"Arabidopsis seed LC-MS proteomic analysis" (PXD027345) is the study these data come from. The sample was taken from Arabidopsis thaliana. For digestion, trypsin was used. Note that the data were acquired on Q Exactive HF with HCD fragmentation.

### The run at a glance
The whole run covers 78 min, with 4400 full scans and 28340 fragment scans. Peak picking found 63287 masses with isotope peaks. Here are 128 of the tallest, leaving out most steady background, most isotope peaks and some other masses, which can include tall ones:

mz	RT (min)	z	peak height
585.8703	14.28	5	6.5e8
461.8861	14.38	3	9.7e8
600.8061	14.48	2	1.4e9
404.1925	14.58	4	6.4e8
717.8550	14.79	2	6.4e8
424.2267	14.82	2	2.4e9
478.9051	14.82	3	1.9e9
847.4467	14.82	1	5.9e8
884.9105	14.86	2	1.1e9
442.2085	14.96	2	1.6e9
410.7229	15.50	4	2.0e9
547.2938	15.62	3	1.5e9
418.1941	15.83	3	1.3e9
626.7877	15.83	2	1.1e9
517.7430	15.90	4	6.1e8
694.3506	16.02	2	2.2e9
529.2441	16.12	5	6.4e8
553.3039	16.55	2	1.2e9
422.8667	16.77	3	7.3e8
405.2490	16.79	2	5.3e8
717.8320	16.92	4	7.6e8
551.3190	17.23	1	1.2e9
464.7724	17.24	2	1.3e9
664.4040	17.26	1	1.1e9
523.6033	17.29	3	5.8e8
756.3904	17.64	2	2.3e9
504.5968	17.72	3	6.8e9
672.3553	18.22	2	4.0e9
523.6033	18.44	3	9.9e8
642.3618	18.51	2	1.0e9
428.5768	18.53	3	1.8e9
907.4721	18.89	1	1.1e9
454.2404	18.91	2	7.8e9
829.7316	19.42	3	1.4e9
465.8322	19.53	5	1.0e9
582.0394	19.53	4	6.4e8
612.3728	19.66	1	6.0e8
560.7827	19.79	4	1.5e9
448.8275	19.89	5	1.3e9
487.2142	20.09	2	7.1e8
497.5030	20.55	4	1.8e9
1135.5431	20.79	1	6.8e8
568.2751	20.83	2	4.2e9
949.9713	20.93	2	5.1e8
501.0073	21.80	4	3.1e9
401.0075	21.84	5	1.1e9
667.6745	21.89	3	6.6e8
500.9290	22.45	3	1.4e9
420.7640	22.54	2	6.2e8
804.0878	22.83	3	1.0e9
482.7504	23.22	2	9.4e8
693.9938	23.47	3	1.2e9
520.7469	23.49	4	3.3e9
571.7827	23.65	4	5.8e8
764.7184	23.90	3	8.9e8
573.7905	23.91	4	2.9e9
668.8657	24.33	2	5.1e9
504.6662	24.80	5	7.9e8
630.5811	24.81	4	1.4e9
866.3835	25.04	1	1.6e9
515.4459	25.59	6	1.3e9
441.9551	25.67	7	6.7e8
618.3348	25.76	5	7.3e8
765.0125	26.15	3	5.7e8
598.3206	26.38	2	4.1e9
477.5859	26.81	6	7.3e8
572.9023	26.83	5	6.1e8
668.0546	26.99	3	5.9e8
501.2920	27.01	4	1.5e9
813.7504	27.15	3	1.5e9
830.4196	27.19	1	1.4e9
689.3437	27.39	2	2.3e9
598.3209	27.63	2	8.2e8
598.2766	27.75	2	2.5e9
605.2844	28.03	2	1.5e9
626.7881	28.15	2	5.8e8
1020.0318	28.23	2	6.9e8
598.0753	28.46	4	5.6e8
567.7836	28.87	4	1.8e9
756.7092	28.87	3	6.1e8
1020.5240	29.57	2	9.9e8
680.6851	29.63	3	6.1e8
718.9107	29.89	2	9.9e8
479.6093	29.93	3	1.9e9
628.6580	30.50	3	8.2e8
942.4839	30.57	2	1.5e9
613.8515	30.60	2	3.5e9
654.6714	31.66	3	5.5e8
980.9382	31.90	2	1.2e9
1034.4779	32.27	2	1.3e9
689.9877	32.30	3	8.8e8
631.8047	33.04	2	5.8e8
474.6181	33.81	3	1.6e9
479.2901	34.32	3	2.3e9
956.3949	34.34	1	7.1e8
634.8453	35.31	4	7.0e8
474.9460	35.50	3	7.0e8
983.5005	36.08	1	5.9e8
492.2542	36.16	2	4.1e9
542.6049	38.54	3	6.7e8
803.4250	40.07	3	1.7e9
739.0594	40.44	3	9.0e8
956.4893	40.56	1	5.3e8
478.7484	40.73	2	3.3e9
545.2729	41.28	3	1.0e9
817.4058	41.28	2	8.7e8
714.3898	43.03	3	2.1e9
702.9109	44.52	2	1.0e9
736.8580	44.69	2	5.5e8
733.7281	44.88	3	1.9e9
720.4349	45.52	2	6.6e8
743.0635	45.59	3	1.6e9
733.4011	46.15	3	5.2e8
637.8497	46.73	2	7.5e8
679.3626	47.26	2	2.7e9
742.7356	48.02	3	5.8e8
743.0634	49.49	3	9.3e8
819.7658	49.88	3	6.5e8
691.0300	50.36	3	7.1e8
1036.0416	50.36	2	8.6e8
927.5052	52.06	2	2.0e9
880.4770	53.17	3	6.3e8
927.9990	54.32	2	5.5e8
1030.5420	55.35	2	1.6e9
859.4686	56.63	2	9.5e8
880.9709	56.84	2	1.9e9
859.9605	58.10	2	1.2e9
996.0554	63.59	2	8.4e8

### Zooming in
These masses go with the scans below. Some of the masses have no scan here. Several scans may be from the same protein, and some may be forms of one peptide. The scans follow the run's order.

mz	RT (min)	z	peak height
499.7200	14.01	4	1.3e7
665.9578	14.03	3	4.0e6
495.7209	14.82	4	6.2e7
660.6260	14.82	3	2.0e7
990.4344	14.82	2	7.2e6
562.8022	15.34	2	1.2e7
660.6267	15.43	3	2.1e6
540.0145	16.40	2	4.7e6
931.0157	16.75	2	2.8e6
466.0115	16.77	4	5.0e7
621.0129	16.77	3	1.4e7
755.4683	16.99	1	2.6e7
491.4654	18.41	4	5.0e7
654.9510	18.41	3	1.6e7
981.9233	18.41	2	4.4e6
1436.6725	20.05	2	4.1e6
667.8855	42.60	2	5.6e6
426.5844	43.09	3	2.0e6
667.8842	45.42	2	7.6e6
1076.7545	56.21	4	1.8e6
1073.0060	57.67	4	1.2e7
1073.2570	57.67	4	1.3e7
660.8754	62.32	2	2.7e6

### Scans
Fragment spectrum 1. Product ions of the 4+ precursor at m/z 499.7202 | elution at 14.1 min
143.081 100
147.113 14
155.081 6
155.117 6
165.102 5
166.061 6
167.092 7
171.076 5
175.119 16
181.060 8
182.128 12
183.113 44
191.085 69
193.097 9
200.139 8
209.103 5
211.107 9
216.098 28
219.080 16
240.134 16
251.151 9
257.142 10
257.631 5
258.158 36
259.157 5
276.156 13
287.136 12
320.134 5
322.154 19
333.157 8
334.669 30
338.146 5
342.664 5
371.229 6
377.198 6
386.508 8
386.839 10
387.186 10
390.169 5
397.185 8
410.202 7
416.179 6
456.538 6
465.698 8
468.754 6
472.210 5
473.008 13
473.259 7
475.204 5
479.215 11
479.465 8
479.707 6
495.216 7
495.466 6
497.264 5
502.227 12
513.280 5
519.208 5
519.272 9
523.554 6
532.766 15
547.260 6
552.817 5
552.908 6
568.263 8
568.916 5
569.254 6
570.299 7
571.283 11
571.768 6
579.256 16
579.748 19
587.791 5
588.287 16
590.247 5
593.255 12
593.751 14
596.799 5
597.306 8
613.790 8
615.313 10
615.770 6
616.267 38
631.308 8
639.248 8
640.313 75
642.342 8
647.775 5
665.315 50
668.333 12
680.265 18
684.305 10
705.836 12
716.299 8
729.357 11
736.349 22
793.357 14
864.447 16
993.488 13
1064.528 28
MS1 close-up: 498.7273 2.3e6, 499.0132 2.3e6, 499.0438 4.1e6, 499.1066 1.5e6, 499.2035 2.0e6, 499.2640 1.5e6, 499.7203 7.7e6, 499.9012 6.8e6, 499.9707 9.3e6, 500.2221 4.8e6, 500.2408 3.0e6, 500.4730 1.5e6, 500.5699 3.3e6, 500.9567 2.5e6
Possible identities:
- QVEAHHFC(cam)GHINEDM(ox)R: 90%
Source protein: Oil body-associated protein 1A (OBAP1A, Q9ZVY7)
Ions assigned: 175.119 y1, 200.139 a2, 211.107 b2-NH3, 258.158 y2-CH4SO, 322.154 y2, 342.664 b6-H2O++, 410.202 b4-H2O, 495.216 prec-H2O++++, 495.466 prec-NH3++++, 502.227 y4-CH4SO, 523.554 y12+++, 547.260 b5-H2O, 590.247 y14+++, 593.255 b10-H2O++, 593.751 b10-NH3++, 615.770 y10-CH4SO++, 616.267 y5-CH4SO, 647.775 y10++, 680.265 y5, 684.305 y11-CH4SO++, 716.299 y11++, 729.357 y6-CH4SO, 793.357 y6

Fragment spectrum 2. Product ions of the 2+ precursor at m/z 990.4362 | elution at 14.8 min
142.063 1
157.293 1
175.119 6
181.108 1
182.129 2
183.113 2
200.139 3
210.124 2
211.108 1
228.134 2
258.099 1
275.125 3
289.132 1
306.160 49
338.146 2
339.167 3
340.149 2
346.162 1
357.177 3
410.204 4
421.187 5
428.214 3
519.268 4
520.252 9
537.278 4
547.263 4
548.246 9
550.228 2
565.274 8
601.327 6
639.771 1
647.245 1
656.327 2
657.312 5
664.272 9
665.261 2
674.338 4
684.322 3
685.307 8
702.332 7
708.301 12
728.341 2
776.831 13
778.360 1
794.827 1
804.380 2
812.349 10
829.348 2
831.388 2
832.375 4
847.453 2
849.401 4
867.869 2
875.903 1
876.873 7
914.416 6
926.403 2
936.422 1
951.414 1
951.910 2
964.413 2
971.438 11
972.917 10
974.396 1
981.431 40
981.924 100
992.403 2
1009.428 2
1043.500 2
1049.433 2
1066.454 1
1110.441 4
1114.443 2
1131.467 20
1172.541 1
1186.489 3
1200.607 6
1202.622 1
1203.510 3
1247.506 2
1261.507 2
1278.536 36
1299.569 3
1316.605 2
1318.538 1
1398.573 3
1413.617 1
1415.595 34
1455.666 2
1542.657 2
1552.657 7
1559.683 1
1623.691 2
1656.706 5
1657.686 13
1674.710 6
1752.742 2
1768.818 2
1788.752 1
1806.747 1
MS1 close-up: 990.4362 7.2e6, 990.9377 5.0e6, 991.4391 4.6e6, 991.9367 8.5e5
Against scan 1, this peptide measures about 15.99 Da lighter. Shared peaks include scan 1's y1. Shifted by that mass, divided by the ion's charge: that scan's y2 to 306.160, y5 to 664.272, y10++ to 639.771, y11++ to 708.301.
Possible identities:
- QVEAHHFC(cam)GHINEDMR: 99%
Source protein: Oil body-associated protein 1A (OBAP1A, Q9ZVY7)
Ions assigned: 175.119 y1, 200.139 a2, 210.124 b2-H2O, 211.108 b2-NH3, 228.134 b2, 275.125 internal HH, 289.132 y2-NH3, 306.160 y2, 338.146 internal EAH, 339.167 b3-H2O, 340.149 b3-NH3, 346.162 internal AHH, 357.177 b3, 410.204 b4-H2O, 421.187 y3, 428.214 b4, 537.278 a5, 547.263 b5-H2O, 548.246 b5-NH3, 550.228 y4, 565.274 b5, 639.771 y10++, 647.245 y5-NH3, 664.272 y5, 674.338 a6, 684.322 b6-H2O, 685.307 b6-NH3, 702.332 b6, 708.301 y11++, 776.831 y12++, 812.349 y13++, 829.348 b14-NH3++, 831.388 b7-H2O, 832.375 b7-NH3, 849.401 b7, 867.869 y14-H2O++, 876.873 y14++, 914.416 y7, 926.403 y15++, 971.438 y8, 981.431 prec-H2O++, 981.924 prec-NH3++, 992.403 b8-NH3, 1009.428 b8, 1049.433 b9-NH3, 1066.454 b9, 1114.443 y9-NH3, 1131.467 y9, 1186.489 b10-NH3, 1203.510 b10, 1261.507 y10-NH3, 1278.536 y10, 1299.569 b11-NH3, 1316.605 b11, 1398.573 y11-NH3, 1413.617 b12-NH3, 1415.595 y11, 1542.657 b13-NH3, 1552.657 y12, 1559.683 b13, 1623.691 y13, 1656.706 b14-H2O, 1657.686 b14-NH3, 1674.710 b14, 1752.742 y14

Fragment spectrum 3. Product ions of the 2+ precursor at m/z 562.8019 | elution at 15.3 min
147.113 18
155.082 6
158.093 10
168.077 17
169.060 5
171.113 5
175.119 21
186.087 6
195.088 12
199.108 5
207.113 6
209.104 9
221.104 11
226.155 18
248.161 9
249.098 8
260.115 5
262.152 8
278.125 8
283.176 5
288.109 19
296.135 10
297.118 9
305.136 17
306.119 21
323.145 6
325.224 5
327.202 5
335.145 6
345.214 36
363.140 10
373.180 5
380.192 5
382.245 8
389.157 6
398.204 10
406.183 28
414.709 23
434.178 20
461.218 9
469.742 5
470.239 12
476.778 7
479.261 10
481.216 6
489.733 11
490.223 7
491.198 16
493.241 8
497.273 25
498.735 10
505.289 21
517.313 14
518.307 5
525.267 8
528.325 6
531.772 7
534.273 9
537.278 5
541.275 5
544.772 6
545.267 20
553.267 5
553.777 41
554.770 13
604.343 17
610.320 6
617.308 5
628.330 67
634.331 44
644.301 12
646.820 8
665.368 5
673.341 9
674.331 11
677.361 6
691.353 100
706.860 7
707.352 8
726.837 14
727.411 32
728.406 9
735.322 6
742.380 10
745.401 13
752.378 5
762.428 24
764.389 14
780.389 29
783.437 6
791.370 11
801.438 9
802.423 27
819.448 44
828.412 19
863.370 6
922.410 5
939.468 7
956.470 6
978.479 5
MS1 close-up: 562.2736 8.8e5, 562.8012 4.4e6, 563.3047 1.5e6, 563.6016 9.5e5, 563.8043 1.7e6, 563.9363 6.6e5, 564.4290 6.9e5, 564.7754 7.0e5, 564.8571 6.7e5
Possible identities:
- N(deam)GPKVPGEPTK: 99%
Source protein: Oil body-associated protein 1A (OBAP1A, Q9ZVY7)
Ions assigned: 147.113 y1, 248.161 y2, 283.176 internal GPK, 325.224 internal PKV, 327.202 y3-H2O, 345.214 y3, 380.192 b4-H2O, 382.245 internal GPKV, 398.204 b4, 476.778 y9++, 479.261 b5-H2O, 497.273 b5, 505.289 y10++, 610.320 y6-H2O, 628.330 y6, 780.389 b8

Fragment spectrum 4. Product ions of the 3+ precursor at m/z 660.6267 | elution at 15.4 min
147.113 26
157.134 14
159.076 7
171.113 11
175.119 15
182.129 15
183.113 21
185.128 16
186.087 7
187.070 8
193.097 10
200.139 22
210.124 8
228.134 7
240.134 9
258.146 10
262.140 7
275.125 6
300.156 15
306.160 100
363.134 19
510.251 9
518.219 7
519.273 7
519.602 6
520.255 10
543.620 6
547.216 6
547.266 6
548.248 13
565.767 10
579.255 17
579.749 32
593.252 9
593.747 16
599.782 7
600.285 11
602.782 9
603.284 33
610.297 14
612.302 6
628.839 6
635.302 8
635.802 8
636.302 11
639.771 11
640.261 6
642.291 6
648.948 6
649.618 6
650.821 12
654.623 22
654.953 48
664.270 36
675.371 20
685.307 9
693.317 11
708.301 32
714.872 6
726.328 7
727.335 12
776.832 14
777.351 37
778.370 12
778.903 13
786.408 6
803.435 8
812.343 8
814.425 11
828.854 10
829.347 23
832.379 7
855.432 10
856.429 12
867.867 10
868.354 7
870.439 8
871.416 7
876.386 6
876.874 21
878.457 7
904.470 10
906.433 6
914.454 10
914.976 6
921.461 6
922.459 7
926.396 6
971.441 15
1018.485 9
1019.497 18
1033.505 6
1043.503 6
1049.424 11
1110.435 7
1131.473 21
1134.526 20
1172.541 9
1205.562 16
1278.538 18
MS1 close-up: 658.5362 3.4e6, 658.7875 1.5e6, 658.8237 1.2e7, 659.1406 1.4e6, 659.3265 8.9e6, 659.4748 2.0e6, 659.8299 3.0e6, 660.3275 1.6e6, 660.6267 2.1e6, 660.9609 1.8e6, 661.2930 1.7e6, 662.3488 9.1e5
The same neutral mass as scan 2, at another charge. Recurring here: that scan's y9, y10, y10++, y11++, y12++, y13++, y14++ and y15++.
Possible identities:
- QVEAHHFC(cam)GHINEDMR: 99%
Source protein: Oil body-associated protein 1A (OBAP1A, Q9ZVY7)
Ions assigned: 175.119 y1, 200.139 a2, 210.124 b2-H2O, 228.134 b2, 275.125 internal HH, 300.156 internal VEA, 306.160 y2, 547.266 b5-H2O, 548.248 b5-NH3, 593.252 b10-H2O++, 593.747 b10-NH3++, 639.771 y10++, 654.623 prec-H2O+++, 654.953 prec-NH3+++, 664.270 y5, 685.307 b6-NH3, 708.301 y11++, 776.832 y12++, 777.351 y6, 812.343 y13++, 828.854 b14-H2O++, 829.347 b14-NH3++, 832.379 b7-NH3, 867.867 y14-H2O++, 868.354 y14-NH3++, 876.874 y14++, 926.396 y15++, 971.441 y8, 1049.424 b9-NH3, 1131.473 y9, 1278.538 y10

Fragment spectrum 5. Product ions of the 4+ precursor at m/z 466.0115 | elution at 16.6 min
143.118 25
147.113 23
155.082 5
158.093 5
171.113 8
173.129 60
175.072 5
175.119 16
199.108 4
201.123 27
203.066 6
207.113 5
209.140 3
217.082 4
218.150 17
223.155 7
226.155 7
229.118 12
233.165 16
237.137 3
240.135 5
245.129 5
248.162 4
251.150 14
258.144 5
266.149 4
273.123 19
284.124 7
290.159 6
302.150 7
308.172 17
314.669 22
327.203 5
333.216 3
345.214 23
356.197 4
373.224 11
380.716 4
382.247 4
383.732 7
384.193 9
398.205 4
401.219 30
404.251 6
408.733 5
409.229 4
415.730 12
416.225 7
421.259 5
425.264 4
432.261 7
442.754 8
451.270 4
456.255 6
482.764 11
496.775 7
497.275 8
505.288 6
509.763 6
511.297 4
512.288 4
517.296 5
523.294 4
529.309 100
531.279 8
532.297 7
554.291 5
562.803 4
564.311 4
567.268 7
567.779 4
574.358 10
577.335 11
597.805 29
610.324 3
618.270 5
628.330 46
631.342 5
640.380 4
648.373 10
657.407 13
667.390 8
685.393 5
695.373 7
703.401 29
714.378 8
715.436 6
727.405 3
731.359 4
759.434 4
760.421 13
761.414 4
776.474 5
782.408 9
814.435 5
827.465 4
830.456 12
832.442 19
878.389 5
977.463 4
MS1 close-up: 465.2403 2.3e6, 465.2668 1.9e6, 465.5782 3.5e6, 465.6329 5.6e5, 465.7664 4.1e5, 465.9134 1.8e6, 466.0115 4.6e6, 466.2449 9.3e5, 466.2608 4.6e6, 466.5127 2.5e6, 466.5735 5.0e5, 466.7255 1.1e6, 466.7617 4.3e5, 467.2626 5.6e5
Compared with scan 3, this peptide measures about 736.43 Da heavier. Shared peaks include that scan's y1, y2, y3, y6 and y10++.
Possible identities:
- AVHLSTKN(deam)GPKVPGEPTK: 90%
Source protein: Oil body-associated protein 1A (OBAP1A, Q9ZVY7)
Ions assigned: 143.118 a2, 147.113 y1, 171.113 b2, 229.118 y4-NH3++, 248.162 y2, 284.124 internal PGE, 290.159 b3-H2O, 308.172 b3, 314.669 y6++, 327.203 y3-H2O, 345.214 y3, 382.247 internal GPKV, 398.205 internal KN(deam)GP, 421.259 b4, 496.775 y10-NH3++, 497.275 y10-NH3++ isotope, 505.288 y10++, 531.279 y5, 554.291 y11-NH3++, 562.803 y11++, 564.311 y16+++, 610.324 y6-H2O, 628.330 y6, 685.393 b14-H2O++, 727.405 y7

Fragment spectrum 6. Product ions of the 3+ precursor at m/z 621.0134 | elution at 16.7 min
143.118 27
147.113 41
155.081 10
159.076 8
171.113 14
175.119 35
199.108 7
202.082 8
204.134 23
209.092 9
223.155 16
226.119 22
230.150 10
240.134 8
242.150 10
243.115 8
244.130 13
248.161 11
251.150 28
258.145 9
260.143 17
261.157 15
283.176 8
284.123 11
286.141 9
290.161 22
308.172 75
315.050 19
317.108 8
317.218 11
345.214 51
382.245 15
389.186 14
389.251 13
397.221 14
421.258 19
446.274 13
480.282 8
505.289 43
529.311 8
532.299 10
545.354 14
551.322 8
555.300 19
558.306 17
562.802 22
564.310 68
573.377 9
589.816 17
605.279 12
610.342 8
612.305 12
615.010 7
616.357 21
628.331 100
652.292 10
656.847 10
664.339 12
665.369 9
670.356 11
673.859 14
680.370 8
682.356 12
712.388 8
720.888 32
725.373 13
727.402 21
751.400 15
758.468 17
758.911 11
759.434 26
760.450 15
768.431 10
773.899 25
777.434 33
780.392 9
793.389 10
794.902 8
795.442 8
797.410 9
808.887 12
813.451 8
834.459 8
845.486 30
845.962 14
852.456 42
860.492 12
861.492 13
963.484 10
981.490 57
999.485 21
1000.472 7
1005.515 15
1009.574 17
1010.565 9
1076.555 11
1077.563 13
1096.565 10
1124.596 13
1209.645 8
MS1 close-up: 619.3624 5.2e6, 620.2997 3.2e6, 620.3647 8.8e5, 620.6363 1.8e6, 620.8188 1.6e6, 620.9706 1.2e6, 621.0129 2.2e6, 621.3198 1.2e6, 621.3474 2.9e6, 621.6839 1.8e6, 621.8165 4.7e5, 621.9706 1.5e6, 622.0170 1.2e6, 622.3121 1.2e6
The same neutral mass as scan 5, in a different charge state and at about the same time. Recurring here: that scan's y1, y2, y3, y6, y7, y10++, y11++ and y16+++.
Possible identities:
- AVHLSTKN(deam)GPKVPGEPTK: 98%
Source protein: Oil body-associated protein 1A (OBAP1A, Q9ZVY7)
Ions assigned: 143.118 a2, 147.113 y1, 171.113 b2, 230.150 y2-H2O, 248.161 y2, 283.176 internal GPK, 284.123 internal PGE, 290.161 b3-H2O, 308.172 b3, 345.214 y3, 382.245 internal GPKV, 421.258 b4, 505.289 y10++, 562.802 y11++, 564.310 y16+++, 615.010 prec-H2O+++, 628.331 y6, 720.888 y14++, 727.402 y7, 758.911 b15++, 768.431 y15-H2O++, 777.434 y15++, 845.962 y16++, 852.456 b8, 1009.574 y10, 1124.596 y11

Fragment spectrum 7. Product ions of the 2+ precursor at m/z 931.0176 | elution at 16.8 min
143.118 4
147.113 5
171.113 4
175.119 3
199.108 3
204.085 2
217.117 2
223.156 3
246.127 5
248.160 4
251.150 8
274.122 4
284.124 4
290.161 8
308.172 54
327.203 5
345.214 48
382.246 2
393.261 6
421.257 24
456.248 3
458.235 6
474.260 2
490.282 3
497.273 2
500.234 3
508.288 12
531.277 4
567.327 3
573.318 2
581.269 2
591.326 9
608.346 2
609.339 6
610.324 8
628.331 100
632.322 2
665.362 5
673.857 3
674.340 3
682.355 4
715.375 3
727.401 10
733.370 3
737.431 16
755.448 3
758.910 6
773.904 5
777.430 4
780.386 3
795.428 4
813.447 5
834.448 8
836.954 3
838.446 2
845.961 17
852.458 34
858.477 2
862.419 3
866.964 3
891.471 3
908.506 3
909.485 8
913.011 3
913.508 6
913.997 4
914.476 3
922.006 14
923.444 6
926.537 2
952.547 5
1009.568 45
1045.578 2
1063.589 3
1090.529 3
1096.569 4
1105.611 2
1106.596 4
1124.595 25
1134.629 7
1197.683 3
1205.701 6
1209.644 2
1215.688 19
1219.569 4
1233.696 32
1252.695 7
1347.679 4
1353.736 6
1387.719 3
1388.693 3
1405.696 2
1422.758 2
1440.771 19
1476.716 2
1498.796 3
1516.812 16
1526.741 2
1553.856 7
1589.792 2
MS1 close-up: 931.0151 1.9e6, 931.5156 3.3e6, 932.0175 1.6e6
Same neutral mass as scan 6, at another charge and at about the same time. Recurring here: that scan's y2, y3, y6, y7, y10, y11, y15++ and y16++.
Possible identities:
- AVHLSTKN(deam)GPKVPGEPTK: 99%
Source protein: Oil body-associated protein 1A (OBAP1A, Q9ZVY7)
Ions assigned: 143.118 a2, 147.113 y1, 171.113 b2, 199.108 internal PT, 223.156 internal HL-CO, 248.160 y2, 251.150 internal HL, 284.124 internal PGE, 290.161 b3-H2O, 308.172 b3, 327.203 y3-H2O, 345.214 y3, 382.246 internal GPKV, 393.261 a4, 421.257 b4, 456.248 y4-H2O, 474.260 y4, 490.282 b5-H2O, 508.288 b5, 531.277 y5, 591.326 b6-H2O, 608.346 b12-H2O++, 609.339 b6, 610.324 y6-H2O, 628.331 y6, 727.401 y7, 737.431 b7, 758.910 b15++, 777.430 y15++, 834.448 b8-H2O, 836.954 y16-H2O++, 845.961 y16++, 852.458 b8, 891.471 b9-H2O, 909.485 b9, 922.006 prec-H2O++, 952.547 y9, 1009.568 y10, 1124.595 y11, 1134.629 b11, 1205.701 a12, 1215.688 b12-H2O, 1233.696 b12, 1252.695 y12, 1353.736 y13, 1422.758 y14-H2O, 1440.771 y14, 1498.796 b15-H2O, 1516.812 b15, 1553.856 y15

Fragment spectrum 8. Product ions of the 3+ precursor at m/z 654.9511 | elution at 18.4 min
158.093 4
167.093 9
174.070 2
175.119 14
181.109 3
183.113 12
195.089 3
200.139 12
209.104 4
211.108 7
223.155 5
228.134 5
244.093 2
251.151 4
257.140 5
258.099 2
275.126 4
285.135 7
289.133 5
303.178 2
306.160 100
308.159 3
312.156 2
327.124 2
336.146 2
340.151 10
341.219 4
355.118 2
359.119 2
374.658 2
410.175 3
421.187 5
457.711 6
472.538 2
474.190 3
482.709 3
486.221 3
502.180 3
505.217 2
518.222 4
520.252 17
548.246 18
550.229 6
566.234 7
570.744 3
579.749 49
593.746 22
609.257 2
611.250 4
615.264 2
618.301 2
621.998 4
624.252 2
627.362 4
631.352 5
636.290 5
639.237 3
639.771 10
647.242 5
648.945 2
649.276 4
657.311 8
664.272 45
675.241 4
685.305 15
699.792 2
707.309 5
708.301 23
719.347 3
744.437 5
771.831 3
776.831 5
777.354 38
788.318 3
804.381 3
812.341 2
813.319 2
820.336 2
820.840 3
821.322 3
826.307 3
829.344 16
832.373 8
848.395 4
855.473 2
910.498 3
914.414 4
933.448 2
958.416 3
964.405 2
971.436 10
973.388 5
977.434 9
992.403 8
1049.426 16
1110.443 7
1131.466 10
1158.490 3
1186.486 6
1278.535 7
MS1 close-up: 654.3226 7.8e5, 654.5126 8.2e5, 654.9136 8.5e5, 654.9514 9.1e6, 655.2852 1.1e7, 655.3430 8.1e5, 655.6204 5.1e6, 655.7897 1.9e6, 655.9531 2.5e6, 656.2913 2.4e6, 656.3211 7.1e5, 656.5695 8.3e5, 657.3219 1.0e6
Compared with scan 2, this peptide measures about 17.03 Da lighter. The peaks in common include scan 2's y7, y8, y9, y10, y10++, y11++, y12++ and y13++. Moved by the same mass: scan 2's b2 to 211.108, b3 to 340.151, b5 to 548.246, b6 to 685.305, b7 to 832.373.
Possible identities:
- (pyro)-QVEAHHFC(cam)GHINEDMR: 99%
Source protein: Oil body-associated protein 1A (OBAP1A, Q9ZVY7)
Ions assigned: 158.093 y1-NH3, 167.093 internal GH-CO, 175.119 y1, 181.109 internal AH-CO, 183.113 a2, 195.089 internal GH, 200.139 internal IN-CO, 209.104 internal AH, 211.108 b2, 223.155 internal HI-CO, 228.134 internal IN, 244.093 internal NE, 251.151 internal HI, 257.140 internal HF-CO, 275.126 internal HH, 285.135 internal HF, 289.133 y2-NH3, 306.160 y2, 312.156 a3, 340.151 b3, 355.118 internal C(cam)GH, 359.119 internal NED, 421.187 y3, 457.711 y7++, 486.221 y8++, 520.252 a5, 548.246 b5, 550.229 y4, 566.234 y9++, 593.746 b10++, 639.771 y10++, 647.242 y5-NH3, 648.945 prec-H2O+++, 649.276 prec-NH3+++, 657.311 a6, 664.272 y5, 685.305 b6, 699.792 y11-NH3++, 707.309 b12++, 708.301 y11++, 771.831 b13++, 776.831 y12++, 777.354 y6, 804.381 a7, 812.341 y13++, 820.336 b14-H2O++, 820.840 b14-H2O++ isotope, 829.344 b14++, 832.373 b7, 914.414 y7, 964.405 a8, 971.436 y8, 992.403 b8, 1049.426 b9, 1131.466 y9, 1158.490 a10, 1186.486 b10, 1278.535 y10

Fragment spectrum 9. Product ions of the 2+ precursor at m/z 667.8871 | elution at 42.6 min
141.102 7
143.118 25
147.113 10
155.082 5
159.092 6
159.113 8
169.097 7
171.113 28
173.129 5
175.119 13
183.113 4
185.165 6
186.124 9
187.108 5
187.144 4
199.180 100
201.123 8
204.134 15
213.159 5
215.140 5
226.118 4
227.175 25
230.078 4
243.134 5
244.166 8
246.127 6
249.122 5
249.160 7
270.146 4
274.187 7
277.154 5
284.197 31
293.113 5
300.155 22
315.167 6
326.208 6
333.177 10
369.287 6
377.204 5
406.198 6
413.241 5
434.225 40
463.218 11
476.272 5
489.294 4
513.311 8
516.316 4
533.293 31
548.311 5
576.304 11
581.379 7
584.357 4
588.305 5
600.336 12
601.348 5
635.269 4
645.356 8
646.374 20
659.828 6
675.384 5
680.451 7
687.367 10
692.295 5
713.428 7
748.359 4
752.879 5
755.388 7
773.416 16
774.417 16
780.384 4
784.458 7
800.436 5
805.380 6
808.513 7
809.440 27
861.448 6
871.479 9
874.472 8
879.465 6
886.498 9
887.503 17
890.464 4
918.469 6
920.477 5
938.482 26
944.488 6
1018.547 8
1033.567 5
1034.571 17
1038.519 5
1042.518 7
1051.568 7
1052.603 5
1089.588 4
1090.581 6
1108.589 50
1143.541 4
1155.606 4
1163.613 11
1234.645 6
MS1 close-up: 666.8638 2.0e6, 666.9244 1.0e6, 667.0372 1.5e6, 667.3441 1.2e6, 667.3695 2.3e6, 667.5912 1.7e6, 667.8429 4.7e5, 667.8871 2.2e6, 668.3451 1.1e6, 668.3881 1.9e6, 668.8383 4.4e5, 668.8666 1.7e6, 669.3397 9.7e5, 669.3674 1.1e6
Possible identities:
- LIGLEYIVTEK(cam): 75%
Source protein: Oil body-associated protein 1A (OBAP1A, Q9ZVY7), if the peptide is right
Ions assigned: 143.118 internal IG-CO, 171.113 internal IG, 173.129 internal VT-CO, 183.113 internal VT-H2O, 185.165 internal IV-CO, 186.124 y1-H2O, 187.108 y1-NH3, 199.180 a2, 201.123 internal VT, 204.134 y1, 213.159 internal IV, 215.140 internal LE-CO, 227.175 b2, 243.134 internal LE, 249.160 internal YI-CO, 277.154 internal YI, 284.197 b3, 293.113 internal EY, 300.155 internal GLE, 315.167 y2-H2O, 333.177 y2, 406.198 internal LEY, 413.241 internal IGLE, 434.225 y3, 463.218 internal GLEY, 533.293 y4, 646.374 y5, 784.458 b7-H2O, 809.440 y6, 920.477 y7-H2O, 938.482 y7, 1051.568 y8, 1090.581 y9-H2O, 1108.589 y9

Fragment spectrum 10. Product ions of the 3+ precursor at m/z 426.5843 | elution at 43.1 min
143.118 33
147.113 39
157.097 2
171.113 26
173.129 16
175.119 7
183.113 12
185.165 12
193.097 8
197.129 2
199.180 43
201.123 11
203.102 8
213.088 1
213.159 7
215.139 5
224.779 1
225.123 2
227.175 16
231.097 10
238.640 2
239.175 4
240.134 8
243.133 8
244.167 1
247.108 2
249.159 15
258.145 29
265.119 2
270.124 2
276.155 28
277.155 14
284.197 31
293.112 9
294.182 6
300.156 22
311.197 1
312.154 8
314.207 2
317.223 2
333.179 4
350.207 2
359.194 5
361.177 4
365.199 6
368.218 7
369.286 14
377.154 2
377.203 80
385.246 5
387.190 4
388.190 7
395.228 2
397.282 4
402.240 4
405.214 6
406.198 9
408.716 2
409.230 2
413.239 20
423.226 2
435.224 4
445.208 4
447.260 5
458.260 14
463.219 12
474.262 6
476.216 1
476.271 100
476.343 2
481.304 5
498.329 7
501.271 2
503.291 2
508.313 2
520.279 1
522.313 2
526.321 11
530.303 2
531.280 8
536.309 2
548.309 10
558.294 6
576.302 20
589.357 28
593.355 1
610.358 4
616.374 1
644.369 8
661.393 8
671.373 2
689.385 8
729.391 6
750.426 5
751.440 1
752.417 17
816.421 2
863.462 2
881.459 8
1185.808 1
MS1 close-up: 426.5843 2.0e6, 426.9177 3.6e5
Possible identities:
- LIGLEYIVTEK: 99%
Source protein: Oil body-associated protein 1A (OBAP1A, Q9ZVY7)
Ions assigned: 143.118 internal IG-CO, 147.113 y1, 171.113 internal IG, 173.129 internal VT-CO, 183.113 internal VT-H2O, 185.165 internal IV-CO, 199.180 a2, 201.123 internal VT, 203.102 internal TE-CO, 213.088 internal TE-H2O, 213.159 internal IV, 215.139 internal LE-CO, 225.123 internal LE-H2O, 227.175 b2, 231.097 internal TE, 238.640 y4++, 243.133 internal LE, 249.159 internal YI-CO, 258.145 y2-H2O, 265.119 internal EY-CO, 276.155 y2, 277.155 internal YI, 284.197 b3, 293.112 internal EY, 300.156 internal GLE, 314.207 internal IVT, 359.194 y3-H2O, 369.286 a4, 377.203 y3, 397.282 b4, 406.198 internal LEY, 413.239 internal IGLE, 458.260 y4-H2O, 463.219 internal GLEY, 476.271 y4, 498.329 a5, 508.313 b5-H2O, 526.321 b5, 589.357 y5, 661.393 a6, 671.373 b6-H2O, 689.385 b6, 752.417 y6, 881.459 y7

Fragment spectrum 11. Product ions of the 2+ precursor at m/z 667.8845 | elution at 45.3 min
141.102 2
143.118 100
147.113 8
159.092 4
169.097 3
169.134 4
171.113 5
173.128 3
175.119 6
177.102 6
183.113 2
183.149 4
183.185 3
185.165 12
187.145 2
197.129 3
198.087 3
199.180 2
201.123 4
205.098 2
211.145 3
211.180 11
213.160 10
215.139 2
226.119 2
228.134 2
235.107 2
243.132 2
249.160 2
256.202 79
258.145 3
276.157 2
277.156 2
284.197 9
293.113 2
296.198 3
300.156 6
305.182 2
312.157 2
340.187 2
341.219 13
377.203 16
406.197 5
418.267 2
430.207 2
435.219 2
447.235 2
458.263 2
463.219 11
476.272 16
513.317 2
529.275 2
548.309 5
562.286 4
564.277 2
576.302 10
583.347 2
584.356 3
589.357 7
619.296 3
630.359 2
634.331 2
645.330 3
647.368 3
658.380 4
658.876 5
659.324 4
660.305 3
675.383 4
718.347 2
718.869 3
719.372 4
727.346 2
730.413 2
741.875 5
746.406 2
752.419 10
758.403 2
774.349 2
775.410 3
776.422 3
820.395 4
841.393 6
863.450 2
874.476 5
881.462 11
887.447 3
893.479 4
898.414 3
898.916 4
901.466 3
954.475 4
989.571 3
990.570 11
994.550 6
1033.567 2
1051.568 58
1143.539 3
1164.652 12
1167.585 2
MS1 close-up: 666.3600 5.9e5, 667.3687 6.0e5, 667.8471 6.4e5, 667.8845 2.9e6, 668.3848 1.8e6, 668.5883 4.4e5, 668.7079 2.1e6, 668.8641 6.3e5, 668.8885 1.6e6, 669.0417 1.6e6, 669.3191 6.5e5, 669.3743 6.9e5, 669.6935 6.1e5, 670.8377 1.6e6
Compared with scan 10, the neutral mass is about 57.02 Da heavier. Shared peaks include scan 10's y1, y2, y3, y4, y5, y6 and y7. Shifted by that mass: that scan's b2 to 284.197, b3 to 341.219, b5 to 583.347, b6 to 746.406.
Possible identities:
- (cam)-LIGLEYIVTEK: 90%
Source protein: Oil body-associated protein 1A (OBAP1A, Q9ZVY7)
Ions assigned: 143.118 a1, 147.113 y1, 171.113 b1, 173.128 internal VT-CO, 183.113 internal VT-H2O, 185.165 internal IV-CO, 201.123 internal VT, 213.160 internal IV, 215.139 internal LE-CO, 243.132 internal LE, 249.160 internal YI-CO, 256.202 a2, 258.145 y2-H2O, 276.157 y2, 277.156 internal YI, 284.197 b2, 293.113 internal EY, 300.156 internal GLE, 341.219 b3, 377.203 y3, 406.197 internal LEY, 458.263 y4-H2O, 463.219 internal GLEY, 476.272 y4, 583.347 b5, 589.357 y5, 658.876 prec-H2O++, 746.406 b6, 752.419 y6, 863.450 y7-H2O, 881.462 y7, 994.550 y8, 1051.568 y9, 1164.652 y10

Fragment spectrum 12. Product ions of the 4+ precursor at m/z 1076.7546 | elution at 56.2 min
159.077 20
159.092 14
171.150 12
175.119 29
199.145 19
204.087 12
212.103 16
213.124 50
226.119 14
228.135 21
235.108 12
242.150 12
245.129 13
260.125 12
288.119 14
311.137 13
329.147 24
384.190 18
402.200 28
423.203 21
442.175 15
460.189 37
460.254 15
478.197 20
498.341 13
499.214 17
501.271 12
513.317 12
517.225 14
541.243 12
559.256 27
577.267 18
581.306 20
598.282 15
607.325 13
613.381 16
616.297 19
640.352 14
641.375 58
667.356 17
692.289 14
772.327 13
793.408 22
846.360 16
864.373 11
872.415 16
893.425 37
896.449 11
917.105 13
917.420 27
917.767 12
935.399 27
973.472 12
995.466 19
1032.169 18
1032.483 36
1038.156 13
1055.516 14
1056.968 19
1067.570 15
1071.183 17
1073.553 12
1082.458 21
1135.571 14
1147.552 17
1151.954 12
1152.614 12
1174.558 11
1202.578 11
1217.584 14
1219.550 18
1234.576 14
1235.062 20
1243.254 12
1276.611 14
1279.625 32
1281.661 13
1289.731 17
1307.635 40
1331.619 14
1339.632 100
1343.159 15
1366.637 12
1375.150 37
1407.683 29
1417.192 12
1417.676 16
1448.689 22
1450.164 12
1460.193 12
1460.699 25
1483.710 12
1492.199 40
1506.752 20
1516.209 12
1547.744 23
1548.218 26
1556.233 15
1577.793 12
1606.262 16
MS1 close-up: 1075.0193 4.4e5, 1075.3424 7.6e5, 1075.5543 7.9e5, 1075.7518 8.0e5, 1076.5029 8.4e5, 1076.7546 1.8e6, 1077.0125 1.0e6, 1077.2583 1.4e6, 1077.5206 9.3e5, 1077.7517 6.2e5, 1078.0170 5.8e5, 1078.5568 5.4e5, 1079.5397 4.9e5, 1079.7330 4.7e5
Possible identities:
- TGTSMVDTAASAVQSFAPINQIHQHLC(cam)AFHFYAYDM(ox)TR isolated at M+1: 90%
Source protein: Oil body-associated protein 1A (OBAP1A, Q9ZVY7)
Ions assigned: 159.077 b2, 175.119 y1, 212.103 y3++, 260.125 b3, 288.119 internal DTA, 329.147 b4-H2O, 423.203 y3, 460.189 b5-H2O, 478.197 b5, 559.256 b6-H2O, 577.267 b6, 692.289 b7, 772.327 y6, 846.360 b9-H2O, 864.373 b9, 893.425 y21+++, 917.105 y22+++, 917.420 b10-H2O, 935.399 b10, 1056.968 y16++, 1082.458 y8, 1174.558 b13-H2O, 1234.576 y19++, 1307.635 y21-CH4SO++, 1339.632 y21++, 1366.637 y22-NH3++, 1375.150 y22++, 1448.689 y23++, 1460.193 b28-H2O++, 1460.699 b28-NH3++, 1492.199 y24++, 1556.233 y25++

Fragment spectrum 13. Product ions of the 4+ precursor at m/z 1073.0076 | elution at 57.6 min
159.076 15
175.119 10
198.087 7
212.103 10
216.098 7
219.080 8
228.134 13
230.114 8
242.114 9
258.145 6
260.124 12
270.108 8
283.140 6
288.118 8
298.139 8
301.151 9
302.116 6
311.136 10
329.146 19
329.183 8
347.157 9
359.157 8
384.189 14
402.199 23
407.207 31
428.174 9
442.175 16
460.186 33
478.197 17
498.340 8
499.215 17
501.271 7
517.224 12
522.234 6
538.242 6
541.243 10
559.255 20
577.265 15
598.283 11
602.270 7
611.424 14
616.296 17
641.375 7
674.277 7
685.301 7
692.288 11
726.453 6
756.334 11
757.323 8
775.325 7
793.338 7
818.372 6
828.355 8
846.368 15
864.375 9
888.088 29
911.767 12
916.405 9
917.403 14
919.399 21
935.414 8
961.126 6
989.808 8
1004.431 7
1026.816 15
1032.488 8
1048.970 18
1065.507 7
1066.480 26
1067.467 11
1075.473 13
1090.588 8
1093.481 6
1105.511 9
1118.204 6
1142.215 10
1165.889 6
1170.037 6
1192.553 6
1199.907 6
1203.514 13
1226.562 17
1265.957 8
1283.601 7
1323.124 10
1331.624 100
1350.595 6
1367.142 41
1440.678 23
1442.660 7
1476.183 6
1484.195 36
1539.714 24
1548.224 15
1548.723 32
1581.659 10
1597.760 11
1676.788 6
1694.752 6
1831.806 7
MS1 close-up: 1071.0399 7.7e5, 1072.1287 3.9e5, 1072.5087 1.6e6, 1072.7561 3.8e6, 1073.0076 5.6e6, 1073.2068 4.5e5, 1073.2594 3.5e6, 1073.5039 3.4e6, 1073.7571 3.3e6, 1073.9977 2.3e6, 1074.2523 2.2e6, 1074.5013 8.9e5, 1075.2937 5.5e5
Possible identities:
- TGTSMVDTAASAVQSFAPINQIHQHLC(cam)AFHFYAYDMTR isolated at M+2: 99%
Source protein: Oil body-associated protein 1A (OBAP1A, Q9ZVY7)
Ions assigned: 159.076 b2, 175.119 y1, 198.087 internal QS-H2O, 212.103 internal AAS-H2O, 216.098 internal QS, 219.080 internal SM, 228.134 internal VQ, 230.114 internal AAS, 242.114 b3-H2O, 258.145 internal SAV, 260.124 b3, 270.108 internal DTA-H2O, 288.118 internal DTA, 301.151 internal AASA, 329.146 b4-H2O, 329.183 internal ASAV, 347.157 b4, 359.157 internal DTAA, 407.207 y3, 460.186 b5-H2O, 478.197 b5, 522.234 y4, 559.255 b6-H2O, 577.265 b6, 602.270 y9++, 674.277 b7-H2O, 685.301 y5, 692.288 b7, 756.334 y6, 775.325 b8-H2O, 793.338 b8, 846.368 b9-H2O, 864.375 b9, 888.088 y21+++, 911.767 y22+++, 916.405 y14++, 917.403 b10-H2O, 919.399 y7, 935.414 b10, 989.808 y24+++, 1004.431 b11-H2O, 1032.488 y25+++, 1048.970 y16++, 1065.507 y26+++, 1075.473 b12-H2O, 1093.481 b12, 1105.511 y17++, 1118.204 y28+++, 1192.553 b13, 1203.514 y9, 1226.562 y19++, 1323.124 y21-NH3++, 1331.624 y21++, 1350.595 y10, 1367.142 y22++, 1440.678 y23++, 1484.195 y24++, 1539.714 y25-NH3++, 1548.224 y25++, 1548.723 y25++ isotope, 1581.659 y12, 1597.760 y26++, 1676.788 y28++, 1694.752 y13, 1831.806 y14

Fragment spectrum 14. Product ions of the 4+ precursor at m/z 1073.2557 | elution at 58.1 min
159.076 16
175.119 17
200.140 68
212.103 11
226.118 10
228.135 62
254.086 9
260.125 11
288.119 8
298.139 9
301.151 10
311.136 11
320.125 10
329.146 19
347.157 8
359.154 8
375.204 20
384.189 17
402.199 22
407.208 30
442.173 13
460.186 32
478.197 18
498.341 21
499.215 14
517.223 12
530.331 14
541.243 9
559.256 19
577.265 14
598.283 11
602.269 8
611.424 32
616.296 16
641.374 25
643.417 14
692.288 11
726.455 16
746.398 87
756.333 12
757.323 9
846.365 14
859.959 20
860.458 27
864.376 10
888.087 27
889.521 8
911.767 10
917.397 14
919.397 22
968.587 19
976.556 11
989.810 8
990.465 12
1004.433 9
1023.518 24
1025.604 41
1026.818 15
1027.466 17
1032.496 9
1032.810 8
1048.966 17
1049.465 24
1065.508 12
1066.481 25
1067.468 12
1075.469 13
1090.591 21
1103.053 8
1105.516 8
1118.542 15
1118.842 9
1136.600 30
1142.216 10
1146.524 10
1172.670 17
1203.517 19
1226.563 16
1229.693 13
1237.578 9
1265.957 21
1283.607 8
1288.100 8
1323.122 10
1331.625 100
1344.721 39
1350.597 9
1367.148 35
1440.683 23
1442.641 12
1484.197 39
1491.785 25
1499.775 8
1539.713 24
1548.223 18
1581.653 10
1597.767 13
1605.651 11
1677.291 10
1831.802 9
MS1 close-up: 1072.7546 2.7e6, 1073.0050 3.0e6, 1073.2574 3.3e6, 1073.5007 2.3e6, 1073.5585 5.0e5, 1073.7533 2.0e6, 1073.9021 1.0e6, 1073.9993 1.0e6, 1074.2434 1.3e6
Possible identities:
- TGTSMVDTAASAVQSFAPINQIHQHLC(cam)AFHFYAYDMTR isolated at M+3: 98%
Source protein: Oil body-associated protein 1A (OBAP1A, Q9ZVY7)
Ions assigned: 159.076 b2, 175.119 y1, 200.140 internal VQ-CO, 228.135 internal VQ, 260.125 b3, 288.119 internal DTA, 301.151 internal AASA, 320.125 internal TSM, 329.146 b4-H2O, 347.157 b4, 359.154 internal DTAA, 407.208 y3, 460.186 b5-H2O, 478.197 b5, 559.256 b6-H2O, 577.265 b6, 602.269 y9++, 692.288 b7, 756.333 y6, 846.365 b9-H2O, 864.376 b9, 888.087 y21+++, 911.767 y22+++, 917.397 b10-H2O, 919.397 y7, 989.810 y24+++, 1004.433 b11-H2O, 1032.496 y25+++, 1048.966 y16++, 1049.465 y16++ isotope, 1065.508 y26+++, 1066.481 y8, 1075.469 b12-H2O, 1105.516 y17++, 1203.517 y9, 1226.563 y19++, 1237.578 y32+++, 1323.122 y21-NH3++, 1331.625 y21++, 1350.597 y10, 1367.148 y22++, 1440.683 y23++, 1484.197 y24++, 1539.713 y25-NH3++, 1548.223 y25++, 1581.653 y12, 1597.767 y26++, 1831.802 y14

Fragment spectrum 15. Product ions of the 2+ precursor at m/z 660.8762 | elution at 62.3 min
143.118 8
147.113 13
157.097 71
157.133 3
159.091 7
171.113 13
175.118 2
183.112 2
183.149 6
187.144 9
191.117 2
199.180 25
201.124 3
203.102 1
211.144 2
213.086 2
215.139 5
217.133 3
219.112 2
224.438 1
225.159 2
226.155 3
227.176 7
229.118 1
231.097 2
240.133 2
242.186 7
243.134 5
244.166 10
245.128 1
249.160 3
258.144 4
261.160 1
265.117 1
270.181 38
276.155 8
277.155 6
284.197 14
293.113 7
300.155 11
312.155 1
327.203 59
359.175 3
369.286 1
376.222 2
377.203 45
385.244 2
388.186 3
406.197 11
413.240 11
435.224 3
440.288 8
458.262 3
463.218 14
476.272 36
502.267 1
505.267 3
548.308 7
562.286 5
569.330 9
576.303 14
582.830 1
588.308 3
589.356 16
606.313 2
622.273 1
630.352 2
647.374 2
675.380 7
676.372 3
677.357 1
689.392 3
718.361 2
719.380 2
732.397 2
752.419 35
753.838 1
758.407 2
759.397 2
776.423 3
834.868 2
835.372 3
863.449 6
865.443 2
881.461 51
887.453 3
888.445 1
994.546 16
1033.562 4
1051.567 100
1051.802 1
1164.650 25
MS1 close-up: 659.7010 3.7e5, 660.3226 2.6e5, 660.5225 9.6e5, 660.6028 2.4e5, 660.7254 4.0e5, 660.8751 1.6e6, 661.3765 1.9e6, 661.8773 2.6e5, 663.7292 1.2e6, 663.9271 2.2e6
Relative to scan 11, this peptide measures about 14.02 Da lighter. Shared peaks include that scan's y3, y4, y5, y6, y7, y8, y9 and y10. Moved by the same mass: that scan's b1 to 157.097, b2 to 270.181, b3 to 327.203, b5 to 569.330, b6 to 732.397.
Possible identities:
- (carb)-LIGLEYIVTEK: 90%
Source protein: Oil body-associated protein 1A (OBAP1A, Q9ZVY7)
Ions assigned: 143.118 internal IG-CO, 147.113 y1, 157.097 b1, 171.113 internal IG, 183.112 internal VT-H2O, 201.124 internal VT, 203.102 internal TE-CO, 213.086 internal TE-H2O, 215.139 internal LE-CO, 231.097 internal TE, 242.186 a2, 243.134 internal LE, 249.160 internal YI-CO, 258.144 y2-H2O, 265.117 internal EY-CO, 270.181 b2, 276.155 y2, 277.155 internal YI, 284.197 internal IGL, 293.113 internal EY, 300.155 internal GLE, 327.203 b3, 376.222 internal YIV, 377.203 y3, 388.186 internal LEY-H2O, 406.197 internal LEY, 413.240 internal IGLE, 440.288 b4, 458.262 y4-H2O, 463.218 internal GLEY, 476.272 y4, 505.267 internal EYIV, 569.330 b5, 582.830 y10++, 589.356 y5, 732.397 b6, 752.419 y6, 863.449 y7-H2O, 881.461 y7, 994.546 y8, 1033.562 y9-H2O, 1051.567 y9, 1164.650 y10

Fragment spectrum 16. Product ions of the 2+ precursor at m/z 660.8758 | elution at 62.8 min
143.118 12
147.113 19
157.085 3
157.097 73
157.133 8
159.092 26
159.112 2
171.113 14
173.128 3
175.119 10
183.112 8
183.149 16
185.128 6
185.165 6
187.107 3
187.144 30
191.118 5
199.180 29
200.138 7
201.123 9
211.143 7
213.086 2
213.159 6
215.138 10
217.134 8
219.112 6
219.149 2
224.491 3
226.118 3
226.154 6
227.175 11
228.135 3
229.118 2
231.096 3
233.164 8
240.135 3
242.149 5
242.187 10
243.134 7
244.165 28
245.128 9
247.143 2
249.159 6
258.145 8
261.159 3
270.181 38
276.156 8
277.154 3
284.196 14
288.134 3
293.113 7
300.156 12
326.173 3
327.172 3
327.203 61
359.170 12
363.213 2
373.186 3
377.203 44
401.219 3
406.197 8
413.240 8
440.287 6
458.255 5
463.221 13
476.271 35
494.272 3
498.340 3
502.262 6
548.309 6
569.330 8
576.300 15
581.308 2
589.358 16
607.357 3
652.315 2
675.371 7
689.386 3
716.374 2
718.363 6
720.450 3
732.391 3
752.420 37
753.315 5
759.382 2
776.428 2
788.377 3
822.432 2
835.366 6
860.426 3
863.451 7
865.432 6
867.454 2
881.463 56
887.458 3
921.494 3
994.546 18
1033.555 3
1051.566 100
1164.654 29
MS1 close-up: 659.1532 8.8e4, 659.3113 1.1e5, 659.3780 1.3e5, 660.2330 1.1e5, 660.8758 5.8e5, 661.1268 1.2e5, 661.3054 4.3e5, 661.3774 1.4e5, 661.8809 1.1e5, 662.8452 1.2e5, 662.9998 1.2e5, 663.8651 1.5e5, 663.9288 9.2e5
The same precursor as scan 15. The peaks in common include scan 15's y3, y4, y5, y6, y7, y8, y9 and y10.
Possible identities:
- (carb)-LIGLEYIVTEK: 90%
Source protein: Oil body-associated protein 1A (OBAP1A, Q9ZVY7)
Ions assigned: 143.118 internal IG-CO, 147.113 y1, 157.097 b1, 171.113 internal IG, 173.128 internal VT-CO, 183.112 internal VT-H2O, 185.165 internal IV-CO, 201.123 internal VT, 213.086 internal TE-H2O, 213.159 internal IV, 215.138 internal LE-CO, 231.096 internal TE, 242.187 a2, 243.134 internal LE, 249.159 internal YI-CO, 258.145 y2-H2O, 270.181 b2, 276.156 y2, 277.154 internal YI, 284.196 internal IGL, 293.113 internal EY, 300.156 internal GLE, 327.203 b3, 377.203 y3, 406.197 internal LEY, 413.240 internal IGLE, 440.287 b4, 463.221 internal GLEY, 476.271 y4, 569.330 b5, 589.358 y5, 732.391 b6, 752.420 y6, 863.451 y7-H2O, 881.463 y7, 994.546 y8, 1033.555 y9-H2O, 1051.566 y9, 1164.654 y10

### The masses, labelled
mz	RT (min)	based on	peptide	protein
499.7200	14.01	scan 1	QVEAHHFC(cam)GHINEDM(ox)R	OBAP1A
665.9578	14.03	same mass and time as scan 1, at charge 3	QVEAHHFC(cam)GHINEDM(ox)R	OBAP1A
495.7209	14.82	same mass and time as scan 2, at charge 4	QVEAHHFC(cam)GHINEDMR	OBAP1A
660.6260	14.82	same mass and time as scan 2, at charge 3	QVEAHHFC(cam)GHINEDMR	OBAP1A
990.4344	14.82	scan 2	QVEAHHFC(cam)GHINEDMR	OBAP1A
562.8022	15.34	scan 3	N(deam)GPKVPGEPTK	OBAP1A
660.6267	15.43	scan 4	QVEAHHFC(cam)GHINEDMR	OBAP1A
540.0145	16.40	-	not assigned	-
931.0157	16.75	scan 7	AVHLSTKN(deam)GPKVPGEPTK	OBAP1A
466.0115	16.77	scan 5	AVHLSTKN(deam)GPKVPGEPTK	OBAP1A
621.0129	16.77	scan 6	AVHLSTKN(deam)GPKVPGEPTK	OBAP1A
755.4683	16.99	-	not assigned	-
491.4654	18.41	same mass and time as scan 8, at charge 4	(pyro)-QVEAHHFC(cam)GHINEDMR	OBAP1A
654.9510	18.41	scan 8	(pyro)-QVEAHHFC(cam)GHINEDMR	OBAP1A
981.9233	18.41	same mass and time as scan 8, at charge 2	(pyro)-QVEAHHFC(cam)GHINEDMR	OBAP1A
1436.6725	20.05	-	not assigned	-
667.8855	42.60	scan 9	LIGLEYIVTEK(cam) (uncertain)	OBAP1A, if the peptide is right
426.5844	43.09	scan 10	LIGLEYIVTEK	OBAP1A
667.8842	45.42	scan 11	(cam)-LIGLEYIVTEK	OBAP1A
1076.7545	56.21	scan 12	TGTSMVDTAASAVQSFAPINQIHQHLC(cam)AFHFYAYDM(ox)TR isolated at M+1	OBAP1A
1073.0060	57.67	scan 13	TGTSMVDTAASAVQSFAPINQIHQHLC(cam)AFHFYAYDMTR isolated at M+2	OBAP1A
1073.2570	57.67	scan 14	TGTSMVDTAASAVQSFAPINQIHQHLC(cam)AFHFYAYDMTR isolated at M+3	OBAP1A
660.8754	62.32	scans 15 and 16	(carb)-LIGLEYIVTEK	OBAP1A

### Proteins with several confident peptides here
- Scans 1, 2, 3, 4, 5, 6, 7, 8, 10, 11, 12, 13, 14, 15 and 16: 5 peptides of Oil body-associated protein 1A (OBAP1A, Q9ZVY7). These scans cover residues 4-75 and 89-99 of its 241 residues. Scan 9 may belong here too.